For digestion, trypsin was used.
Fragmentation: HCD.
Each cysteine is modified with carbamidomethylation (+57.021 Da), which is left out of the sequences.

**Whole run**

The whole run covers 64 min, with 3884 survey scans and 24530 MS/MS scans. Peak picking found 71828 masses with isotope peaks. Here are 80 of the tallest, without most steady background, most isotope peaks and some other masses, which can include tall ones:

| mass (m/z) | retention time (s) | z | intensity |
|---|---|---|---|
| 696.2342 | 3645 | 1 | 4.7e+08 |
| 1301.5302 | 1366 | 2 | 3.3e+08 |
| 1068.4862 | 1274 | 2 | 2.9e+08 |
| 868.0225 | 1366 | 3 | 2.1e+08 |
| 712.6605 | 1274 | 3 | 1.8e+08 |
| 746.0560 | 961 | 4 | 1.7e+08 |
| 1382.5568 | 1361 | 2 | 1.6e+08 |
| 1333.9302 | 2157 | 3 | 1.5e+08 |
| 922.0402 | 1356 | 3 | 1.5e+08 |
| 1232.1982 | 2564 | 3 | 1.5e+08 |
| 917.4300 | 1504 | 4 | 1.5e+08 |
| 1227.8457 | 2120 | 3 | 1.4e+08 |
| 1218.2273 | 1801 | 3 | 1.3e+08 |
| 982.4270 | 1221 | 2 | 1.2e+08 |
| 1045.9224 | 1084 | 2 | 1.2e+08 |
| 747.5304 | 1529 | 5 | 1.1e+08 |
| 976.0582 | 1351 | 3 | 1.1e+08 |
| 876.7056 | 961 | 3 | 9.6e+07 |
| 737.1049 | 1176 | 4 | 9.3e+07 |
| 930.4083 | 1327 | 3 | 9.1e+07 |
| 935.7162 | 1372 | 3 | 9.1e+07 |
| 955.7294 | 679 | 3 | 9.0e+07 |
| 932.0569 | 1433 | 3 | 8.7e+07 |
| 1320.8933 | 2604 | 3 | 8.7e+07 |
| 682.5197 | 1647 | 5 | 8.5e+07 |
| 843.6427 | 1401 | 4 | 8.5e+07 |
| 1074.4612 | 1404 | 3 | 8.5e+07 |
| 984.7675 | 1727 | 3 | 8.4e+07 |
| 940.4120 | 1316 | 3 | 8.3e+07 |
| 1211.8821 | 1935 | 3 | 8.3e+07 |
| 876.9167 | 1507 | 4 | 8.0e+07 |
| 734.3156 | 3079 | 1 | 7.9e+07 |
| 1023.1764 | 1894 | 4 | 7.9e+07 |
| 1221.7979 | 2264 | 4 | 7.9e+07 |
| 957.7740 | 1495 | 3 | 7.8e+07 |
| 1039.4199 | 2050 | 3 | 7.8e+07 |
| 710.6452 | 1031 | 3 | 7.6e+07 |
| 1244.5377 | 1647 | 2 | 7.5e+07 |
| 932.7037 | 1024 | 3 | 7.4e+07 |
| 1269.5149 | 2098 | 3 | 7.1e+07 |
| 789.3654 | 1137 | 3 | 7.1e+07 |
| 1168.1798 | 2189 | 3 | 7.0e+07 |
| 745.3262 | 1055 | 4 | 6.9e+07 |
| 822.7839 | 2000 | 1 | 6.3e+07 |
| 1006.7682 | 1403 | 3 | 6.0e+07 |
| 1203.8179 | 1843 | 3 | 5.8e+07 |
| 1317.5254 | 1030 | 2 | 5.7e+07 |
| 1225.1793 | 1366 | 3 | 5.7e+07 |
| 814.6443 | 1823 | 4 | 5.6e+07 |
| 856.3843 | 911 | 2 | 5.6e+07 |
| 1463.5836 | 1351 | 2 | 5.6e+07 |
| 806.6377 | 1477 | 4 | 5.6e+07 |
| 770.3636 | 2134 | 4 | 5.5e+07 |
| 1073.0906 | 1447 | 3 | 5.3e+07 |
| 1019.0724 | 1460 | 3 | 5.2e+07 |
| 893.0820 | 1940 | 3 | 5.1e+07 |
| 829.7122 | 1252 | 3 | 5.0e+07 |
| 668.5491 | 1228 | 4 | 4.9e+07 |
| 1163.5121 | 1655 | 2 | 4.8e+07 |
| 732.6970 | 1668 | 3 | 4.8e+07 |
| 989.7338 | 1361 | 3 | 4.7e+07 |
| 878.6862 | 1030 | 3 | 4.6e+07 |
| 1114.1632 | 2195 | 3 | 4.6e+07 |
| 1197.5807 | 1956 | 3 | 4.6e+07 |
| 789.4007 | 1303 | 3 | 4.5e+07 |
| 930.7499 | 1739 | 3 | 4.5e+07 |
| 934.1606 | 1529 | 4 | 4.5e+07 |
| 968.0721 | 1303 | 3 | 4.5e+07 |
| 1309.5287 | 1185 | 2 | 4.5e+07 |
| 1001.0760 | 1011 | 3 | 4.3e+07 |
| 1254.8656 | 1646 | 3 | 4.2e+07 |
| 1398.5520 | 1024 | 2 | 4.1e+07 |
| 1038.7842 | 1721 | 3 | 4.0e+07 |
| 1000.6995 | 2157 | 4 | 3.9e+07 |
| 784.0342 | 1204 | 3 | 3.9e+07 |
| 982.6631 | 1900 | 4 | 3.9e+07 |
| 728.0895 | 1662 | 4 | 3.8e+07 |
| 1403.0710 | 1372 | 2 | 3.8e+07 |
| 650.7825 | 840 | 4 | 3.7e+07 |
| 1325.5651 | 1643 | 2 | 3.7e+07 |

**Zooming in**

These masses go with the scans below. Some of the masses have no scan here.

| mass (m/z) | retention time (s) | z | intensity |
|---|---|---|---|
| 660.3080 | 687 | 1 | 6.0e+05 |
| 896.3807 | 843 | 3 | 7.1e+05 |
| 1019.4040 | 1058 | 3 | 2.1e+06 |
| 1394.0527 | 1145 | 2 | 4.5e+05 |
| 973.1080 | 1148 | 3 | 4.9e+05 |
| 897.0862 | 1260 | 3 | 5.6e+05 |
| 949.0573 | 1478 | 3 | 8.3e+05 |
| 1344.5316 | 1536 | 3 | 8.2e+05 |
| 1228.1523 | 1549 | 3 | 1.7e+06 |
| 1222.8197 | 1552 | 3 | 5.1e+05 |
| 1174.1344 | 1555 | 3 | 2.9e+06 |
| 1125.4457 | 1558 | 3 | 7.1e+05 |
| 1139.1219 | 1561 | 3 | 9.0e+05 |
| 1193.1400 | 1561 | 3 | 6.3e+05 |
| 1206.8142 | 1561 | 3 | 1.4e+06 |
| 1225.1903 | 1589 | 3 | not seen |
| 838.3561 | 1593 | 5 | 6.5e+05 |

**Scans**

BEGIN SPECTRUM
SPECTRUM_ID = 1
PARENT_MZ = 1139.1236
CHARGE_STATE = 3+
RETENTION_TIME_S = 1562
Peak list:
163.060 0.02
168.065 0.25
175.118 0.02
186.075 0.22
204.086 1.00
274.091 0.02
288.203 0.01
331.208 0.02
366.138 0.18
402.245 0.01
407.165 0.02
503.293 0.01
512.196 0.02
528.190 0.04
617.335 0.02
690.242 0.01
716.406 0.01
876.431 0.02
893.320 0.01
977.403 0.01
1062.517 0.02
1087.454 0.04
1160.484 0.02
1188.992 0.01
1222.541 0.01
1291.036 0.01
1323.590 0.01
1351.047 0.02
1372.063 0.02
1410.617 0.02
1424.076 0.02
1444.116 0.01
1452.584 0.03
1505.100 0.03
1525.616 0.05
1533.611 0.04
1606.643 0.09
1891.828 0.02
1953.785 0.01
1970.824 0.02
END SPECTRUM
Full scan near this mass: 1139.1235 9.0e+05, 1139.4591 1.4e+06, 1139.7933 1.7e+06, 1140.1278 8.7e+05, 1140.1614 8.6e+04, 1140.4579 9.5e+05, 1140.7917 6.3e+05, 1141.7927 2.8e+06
Fragment matches: nothing assigned
Best candidate: no peptide assigned

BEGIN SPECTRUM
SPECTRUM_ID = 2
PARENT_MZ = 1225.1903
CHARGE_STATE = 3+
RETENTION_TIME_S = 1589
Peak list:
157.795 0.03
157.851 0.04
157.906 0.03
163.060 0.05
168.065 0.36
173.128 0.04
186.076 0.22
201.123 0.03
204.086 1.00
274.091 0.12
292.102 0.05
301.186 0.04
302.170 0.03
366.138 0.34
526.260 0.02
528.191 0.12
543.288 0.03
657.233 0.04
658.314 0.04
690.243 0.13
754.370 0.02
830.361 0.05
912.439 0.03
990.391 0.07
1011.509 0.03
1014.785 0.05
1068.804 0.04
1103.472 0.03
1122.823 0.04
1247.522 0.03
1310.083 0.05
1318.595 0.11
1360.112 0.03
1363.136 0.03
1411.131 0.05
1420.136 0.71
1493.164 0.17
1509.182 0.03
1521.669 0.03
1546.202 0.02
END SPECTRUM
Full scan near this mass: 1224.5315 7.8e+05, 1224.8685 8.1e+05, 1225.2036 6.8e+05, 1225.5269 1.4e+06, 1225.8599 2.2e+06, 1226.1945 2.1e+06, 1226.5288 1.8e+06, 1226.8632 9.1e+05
Fragment matches: nothing assigned
Best candidate: not identified

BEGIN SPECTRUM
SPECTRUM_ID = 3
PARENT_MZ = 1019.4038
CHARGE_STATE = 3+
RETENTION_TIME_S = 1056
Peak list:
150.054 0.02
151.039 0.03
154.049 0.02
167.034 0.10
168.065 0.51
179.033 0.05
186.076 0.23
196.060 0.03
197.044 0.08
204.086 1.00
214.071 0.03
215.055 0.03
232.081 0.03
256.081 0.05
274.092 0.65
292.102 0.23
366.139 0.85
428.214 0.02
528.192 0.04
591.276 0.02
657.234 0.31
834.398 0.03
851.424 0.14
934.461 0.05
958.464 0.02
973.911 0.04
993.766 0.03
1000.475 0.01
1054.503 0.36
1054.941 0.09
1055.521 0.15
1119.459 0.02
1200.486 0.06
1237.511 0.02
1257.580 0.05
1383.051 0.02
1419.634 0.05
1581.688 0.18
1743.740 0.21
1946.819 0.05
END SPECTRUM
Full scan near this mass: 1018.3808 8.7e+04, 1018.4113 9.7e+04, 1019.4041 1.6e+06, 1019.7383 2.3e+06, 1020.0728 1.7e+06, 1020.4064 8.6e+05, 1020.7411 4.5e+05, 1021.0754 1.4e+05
Fragment matches: nothing assigned
Best candidate: unassigned

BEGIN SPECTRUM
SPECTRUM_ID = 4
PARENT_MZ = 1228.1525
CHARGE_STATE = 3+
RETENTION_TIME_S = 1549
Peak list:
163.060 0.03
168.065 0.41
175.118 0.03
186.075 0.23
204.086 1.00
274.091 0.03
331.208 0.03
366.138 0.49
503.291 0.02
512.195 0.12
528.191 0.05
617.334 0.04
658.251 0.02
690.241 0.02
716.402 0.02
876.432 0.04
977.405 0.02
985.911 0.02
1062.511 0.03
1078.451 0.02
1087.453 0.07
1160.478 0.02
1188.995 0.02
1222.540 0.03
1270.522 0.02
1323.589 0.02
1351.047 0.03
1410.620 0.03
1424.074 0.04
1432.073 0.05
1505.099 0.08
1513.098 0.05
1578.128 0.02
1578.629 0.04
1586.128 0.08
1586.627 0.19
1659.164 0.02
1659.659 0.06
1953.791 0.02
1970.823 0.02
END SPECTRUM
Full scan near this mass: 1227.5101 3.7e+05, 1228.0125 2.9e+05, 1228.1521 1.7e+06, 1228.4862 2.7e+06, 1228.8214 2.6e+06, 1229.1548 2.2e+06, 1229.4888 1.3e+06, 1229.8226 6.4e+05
Fragment matches: nothing assigned
Best candidate: not identified

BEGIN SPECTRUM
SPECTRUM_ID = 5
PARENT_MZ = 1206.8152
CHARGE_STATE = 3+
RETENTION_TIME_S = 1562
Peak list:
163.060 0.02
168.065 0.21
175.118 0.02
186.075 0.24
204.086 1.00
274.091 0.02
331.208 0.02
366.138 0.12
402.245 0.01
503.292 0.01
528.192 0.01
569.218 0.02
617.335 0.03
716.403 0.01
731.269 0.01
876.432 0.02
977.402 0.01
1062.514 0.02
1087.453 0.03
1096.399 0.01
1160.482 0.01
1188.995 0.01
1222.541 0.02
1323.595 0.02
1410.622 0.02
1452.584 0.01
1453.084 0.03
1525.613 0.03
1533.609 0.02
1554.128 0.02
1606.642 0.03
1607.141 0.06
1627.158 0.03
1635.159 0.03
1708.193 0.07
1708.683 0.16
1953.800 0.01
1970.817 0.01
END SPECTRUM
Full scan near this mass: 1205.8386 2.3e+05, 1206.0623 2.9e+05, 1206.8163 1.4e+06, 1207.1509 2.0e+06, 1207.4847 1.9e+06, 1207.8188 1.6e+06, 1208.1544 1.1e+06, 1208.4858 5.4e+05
Fragment matches: nothing assigned
Best candidate: no peptide assigned

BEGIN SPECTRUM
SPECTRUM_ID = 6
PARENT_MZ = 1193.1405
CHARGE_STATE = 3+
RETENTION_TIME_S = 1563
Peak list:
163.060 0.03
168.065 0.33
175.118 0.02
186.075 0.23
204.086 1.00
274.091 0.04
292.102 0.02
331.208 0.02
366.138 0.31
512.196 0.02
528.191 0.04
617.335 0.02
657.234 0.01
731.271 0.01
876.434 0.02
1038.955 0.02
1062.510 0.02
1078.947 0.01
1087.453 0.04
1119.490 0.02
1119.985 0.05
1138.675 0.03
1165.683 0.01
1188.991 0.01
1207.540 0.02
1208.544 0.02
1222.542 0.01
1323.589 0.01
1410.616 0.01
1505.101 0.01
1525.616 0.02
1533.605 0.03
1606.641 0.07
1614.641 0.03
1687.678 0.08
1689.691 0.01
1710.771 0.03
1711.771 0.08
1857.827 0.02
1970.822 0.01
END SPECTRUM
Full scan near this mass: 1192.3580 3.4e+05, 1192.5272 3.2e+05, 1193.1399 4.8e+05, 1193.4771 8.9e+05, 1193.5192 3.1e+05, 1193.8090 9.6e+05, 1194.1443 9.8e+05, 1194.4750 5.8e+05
Fragment matches: nothing assigned
Best candidate: none found

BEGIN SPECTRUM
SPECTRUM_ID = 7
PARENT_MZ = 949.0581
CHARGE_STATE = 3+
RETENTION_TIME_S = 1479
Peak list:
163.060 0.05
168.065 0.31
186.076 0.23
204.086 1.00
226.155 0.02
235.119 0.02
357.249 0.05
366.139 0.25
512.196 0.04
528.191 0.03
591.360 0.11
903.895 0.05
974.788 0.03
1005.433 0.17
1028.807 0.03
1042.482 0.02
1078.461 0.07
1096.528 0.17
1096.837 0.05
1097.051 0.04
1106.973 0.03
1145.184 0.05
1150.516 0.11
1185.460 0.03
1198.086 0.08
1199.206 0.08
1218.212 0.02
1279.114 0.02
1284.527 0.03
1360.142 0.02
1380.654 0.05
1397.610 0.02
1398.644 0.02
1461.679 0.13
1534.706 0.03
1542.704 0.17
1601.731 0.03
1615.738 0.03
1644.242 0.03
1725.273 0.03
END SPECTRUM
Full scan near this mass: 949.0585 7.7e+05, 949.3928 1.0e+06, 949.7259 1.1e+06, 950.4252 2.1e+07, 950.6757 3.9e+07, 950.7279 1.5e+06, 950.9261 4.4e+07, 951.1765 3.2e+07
Fragment matches:
- 903.895: y16 2+
- 1078.461: y19 2+ +SFD
Best candidate: DFSPQDSFDDDELDAAVADPDEFER (confidence 60%) / QQTQADNIADSDDSASGMEDTSDDLSK as its M+1 isotope (confidence 5%)

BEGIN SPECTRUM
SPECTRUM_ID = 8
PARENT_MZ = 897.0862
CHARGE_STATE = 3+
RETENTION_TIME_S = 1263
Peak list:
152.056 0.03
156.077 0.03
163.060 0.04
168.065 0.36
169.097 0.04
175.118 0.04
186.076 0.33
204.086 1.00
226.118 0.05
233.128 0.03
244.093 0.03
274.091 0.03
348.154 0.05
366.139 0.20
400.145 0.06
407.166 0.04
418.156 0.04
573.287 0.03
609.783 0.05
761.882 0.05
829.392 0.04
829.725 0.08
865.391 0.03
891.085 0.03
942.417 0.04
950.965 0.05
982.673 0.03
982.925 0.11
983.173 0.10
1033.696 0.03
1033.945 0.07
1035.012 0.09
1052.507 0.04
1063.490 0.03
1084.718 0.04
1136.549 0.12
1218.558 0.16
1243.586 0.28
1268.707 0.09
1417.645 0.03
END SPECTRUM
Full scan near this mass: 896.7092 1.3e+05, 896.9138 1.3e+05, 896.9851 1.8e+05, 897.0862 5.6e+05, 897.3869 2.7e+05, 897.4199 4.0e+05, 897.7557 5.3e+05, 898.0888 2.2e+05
Fragment matches: nothing assigned
Best candidate: not identified

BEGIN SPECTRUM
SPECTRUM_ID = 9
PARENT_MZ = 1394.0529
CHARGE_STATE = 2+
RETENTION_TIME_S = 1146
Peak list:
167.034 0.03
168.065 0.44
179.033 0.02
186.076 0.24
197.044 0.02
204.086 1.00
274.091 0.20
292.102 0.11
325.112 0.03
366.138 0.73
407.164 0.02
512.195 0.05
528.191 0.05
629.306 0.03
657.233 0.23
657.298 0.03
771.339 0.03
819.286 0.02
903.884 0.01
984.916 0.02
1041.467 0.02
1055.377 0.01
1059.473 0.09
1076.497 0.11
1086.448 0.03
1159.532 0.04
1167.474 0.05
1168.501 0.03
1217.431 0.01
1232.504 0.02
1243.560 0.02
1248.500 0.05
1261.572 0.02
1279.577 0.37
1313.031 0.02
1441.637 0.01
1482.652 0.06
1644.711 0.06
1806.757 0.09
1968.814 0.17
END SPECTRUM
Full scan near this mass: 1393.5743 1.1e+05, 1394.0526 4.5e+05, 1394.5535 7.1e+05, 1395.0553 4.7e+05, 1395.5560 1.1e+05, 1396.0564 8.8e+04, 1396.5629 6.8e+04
Fragment matches: nothing assigned
Best candidate: no reliable match

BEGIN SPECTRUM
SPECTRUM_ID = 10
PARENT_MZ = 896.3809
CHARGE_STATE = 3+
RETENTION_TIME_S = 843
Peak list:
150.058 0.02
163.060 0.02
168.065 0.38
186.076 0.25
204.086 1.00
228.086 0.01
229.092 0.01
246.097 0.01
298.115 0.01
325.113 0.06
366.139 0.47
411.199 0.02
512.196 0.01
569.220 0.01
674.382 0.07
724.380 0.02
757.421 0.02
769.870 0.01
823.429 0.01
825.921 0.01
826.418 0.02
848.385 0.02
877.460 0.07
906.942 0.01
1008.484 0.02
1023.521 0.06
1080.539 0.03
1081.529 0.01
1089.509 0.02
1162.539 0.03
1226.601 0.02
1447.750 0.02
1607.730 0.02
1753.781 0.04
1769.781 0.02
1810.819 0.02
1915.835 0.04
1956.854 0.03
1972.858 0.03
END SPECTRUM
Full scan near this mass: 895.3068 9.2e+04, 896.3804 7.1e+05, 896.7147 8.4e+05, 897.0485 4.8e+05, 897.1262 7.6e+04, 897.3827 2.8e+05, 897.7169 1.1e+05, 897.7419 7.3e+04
Fragment matches: nothing assigned
Best candidate: unassigned

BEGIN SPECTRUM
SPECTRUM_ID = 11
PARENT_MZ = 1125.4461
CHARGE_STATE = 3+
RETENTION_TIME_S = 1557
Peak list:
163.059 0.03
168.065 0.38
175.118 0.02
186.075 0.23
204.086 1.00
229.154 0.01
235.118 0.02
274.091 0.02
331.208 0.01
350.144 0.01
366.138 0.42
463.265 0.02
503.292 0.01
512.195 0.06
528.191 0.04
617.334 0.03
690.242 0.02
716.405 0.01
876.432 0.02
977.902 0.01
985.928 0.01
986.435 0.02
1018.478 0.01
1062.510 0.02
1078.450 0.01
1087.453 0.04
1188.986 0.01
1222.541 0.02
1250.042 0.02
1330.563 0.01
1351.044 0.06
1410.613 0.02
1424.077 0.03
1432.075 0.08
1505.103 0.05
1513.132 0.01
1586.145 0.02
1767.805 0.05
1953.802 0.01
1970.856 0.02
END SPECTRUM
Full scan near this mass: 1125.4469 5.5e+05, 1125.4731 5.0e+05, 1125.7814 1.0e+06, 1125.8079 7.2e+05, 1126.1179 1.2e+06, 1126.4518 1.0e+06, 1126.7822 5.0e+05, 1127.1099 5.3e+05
Fragment matches: nothing assigned
Best candidate: no reliable match

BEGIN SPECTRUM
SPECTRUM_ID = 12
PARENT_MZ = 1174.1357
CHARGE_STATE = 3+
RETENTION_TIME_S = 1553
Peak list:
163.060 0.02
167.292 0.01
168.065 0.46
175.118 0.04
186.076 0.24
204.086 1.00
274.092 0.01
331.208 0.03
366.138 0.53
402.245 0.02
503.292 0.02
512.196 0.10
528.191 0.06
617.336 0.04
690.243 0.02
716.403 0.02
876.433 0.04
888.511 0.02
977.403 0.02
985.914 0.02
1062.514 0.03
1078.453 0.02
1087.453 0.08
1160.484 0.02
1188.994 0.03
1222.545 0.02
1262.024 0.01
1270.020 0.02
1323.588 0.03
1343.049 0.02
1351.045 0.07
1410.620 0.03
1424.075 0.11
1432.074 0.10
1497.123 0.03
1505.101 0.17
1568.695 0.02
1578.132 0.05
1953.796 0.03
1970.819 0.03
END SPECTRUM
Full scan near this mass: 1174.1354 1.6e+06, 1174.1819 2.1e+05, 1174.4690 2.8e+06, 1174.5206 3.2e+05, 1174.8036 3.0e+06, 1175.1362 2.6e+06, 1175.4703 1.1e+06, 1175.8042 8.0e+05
Fragment matches:
- 175.118: y1 +R
- 331.208: y3 +GV
- 402.245: y4 +A
- 503.292: y5 +T
- 617.336: y6 +N
- 716.403: y7 +V
- 876.433: y8 +C
- 1062.514: y9 +W
- 1222.545: y10 +C
- 1323.588: y11 +T
- 168.065: HexNAc-2H2O
- 186.076: HexNAc-H2O
- 204.086: HexNAc
- 366.138: HexHexNAc
- 512.196: HexHexNAcFuc
- 528.191: Hex2HexNAc
- 1262.024: Y3 2+
- 1343.049: Y4 2+
- 1424.075: Y5 2+
Best candidate: QCN(HexNAc3Hex5Fuc1)GTATCWCVNTAGVR (confidence 90%)

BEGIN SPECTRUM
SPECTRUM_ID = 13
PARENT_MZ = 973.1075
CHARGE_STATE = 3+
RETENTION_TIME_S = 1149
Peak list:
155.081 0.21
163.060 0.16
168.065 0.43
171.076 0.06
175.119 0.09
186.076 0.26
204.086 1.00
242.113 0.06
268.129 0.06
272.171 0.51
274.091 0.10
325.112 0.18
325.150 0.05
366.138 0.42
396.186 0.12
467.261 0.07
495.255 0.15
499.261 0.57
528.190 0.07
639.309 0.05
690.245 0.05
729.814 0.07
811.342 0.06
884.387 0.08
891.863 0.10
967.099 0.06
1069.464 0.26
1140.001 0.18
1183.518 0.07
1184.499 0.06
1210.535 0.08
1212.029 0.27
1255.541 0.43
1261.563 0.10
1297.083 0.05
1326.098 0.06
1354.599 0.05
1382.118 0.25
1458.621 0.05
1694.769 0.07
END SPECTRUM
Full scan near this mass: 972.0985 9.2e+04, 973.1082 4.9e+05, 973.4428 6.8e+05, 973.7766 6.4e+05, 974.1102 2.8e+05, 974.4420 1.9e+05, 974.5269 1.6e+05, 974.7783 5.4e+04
Fragment matches:
- 175.119: y1 +R
- 811.342: y15 2+
- 1140.001: y22 2+
- 639.309: b5
- 967.099: precursor-H2O 3+
Best candidate: VDRMHPASVTTTSQDPCTSSGCPRGGR (confidence 60%)

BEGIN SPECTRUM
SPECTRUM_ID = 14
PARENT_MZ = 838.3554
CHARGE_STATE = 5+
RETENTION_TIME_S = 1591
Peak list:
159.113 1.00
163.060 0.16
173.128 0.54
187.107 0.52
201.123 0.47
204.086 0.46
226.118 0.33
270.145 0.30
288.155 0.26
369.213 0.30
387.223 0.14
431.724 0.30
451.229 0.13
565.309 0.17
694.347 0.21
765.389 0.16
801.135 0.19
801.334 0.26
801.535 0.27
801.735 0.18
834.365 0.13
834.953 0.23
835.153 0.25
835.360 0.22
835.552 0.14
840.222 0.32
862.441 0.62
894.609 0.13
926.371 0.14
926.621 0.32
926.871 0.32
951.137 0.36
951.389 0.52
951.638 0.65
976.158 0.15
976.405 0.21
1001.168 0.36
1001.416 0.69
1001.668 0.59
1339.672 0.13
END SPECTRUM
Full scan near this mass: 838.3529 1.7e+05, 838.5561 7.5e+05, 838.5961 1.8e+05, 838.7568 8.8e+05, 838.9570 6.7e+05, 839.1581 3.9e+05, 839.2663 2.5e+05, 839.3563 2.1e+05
Fragment matches: nothing assigned
Best candidate: no peptide assigned

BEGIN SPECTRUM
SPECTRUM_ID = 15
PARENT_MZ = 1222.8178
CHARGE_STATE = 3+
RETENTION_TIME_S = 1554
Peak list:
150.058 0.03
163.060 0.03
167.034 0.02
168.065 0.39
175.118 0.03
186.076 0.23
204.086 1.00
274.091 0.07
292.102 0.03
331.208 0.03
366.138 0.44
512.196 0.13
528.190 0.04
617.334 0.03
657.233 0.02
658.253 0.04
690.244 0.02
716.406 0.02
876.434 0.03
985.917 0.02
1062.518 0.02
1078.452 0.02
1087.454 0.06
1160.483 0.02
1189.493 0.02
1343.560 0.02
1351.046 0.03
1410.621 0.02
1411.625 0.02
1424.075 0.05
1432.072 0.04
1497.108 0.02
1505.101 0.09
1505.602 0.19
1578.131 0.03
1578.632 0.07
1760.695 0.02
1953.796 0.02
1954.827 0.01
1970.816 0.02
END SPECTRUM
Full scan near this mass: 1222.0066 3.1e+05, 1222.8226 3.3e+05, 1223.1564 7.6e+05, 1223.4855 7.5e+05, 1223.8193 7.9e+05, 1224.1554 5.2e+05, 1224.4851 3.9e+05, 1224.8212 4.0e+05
Fragment matches:
- 175.118: y1 +R
- 331.208: y3 +GV
- 617.334: y6 +NTA
- 716.406: y7 +V
- 876.434: y8 +C
- 1062.518: y9 +W
- 168.065: HexNAc-2H2O
- 186.076: HexNAc-H2O
- 204.086: HexNAc
- 366.138: HexHexNAc
- 512.196: HexHexNAcFuc
- 528.190: Hex2HexNAc
- 1424.075: Y5 2+
- 1954.827: Y0
Best candidate: QCNGTATCWCVNTAGVR plus an N-glycan near 1712 Da; its composition is open (confidence 90%)

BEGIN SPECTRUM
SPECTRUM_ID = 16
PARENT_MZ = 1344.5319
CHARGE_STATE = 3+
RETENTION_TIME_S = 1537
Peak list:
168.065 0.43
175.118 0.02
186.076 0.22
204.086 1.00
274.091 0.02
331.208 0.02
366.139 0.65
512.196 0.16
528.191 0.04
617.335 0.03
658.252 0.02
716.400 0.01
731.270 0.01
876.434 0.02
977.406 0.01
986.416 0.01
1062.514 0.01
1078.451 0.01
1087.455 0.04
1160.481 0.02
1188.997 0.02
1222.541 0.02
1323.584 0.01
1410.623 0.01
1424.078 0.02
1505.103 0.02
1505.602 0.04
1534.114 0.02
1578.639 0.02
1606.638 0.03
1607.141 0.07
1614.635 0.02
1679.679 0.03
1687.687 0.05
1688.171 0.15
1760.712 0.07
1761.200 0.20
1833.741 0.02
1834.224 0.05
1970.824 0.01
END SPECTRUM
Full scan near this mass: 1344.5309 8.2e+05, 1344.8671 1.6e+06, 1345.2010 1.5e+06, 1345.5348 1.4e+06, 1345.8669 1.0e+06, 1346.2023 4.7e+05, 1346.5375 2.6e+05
Fragment matches: nothing assigned
Best candidate: unidentified

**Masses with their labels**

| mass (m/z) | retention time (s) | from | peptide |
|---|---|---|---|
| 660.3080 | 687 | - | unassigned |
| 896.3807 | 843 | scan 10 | unassigned |
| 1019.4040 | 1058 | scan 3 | unassigned |
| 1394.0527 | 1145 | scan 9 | unassigned |
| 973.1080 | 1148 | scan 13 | VDRMHPASVTTTSQDPCTSSGCPRGGR (uncertain) |
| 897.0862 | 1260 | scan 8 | unassigned |
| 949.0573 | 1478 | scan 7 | DFSPQDSFDDDELDAAVADPDEFER (uncertain) |
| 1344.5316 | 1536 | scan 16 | unassigned |
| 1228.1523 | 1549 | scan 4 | unassigned |
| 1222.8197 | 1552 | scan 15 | QCNGTATCWCVNTAGVR with an N-glycan of about 1712 Da, composition not settled |
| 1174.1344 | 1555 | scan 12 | QCN(HexNAc3Hex5Fuc1)GTATCWCVNTAGVR |
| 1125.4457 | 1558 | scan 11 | unassigned |
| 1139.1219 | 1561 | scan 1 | unassigned |
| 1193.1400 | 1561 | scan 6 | unassigned |
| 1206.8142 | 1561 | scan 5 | unassigned |
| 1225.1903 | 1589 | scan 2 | unassigned |
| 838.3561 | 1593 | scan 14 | unassigned |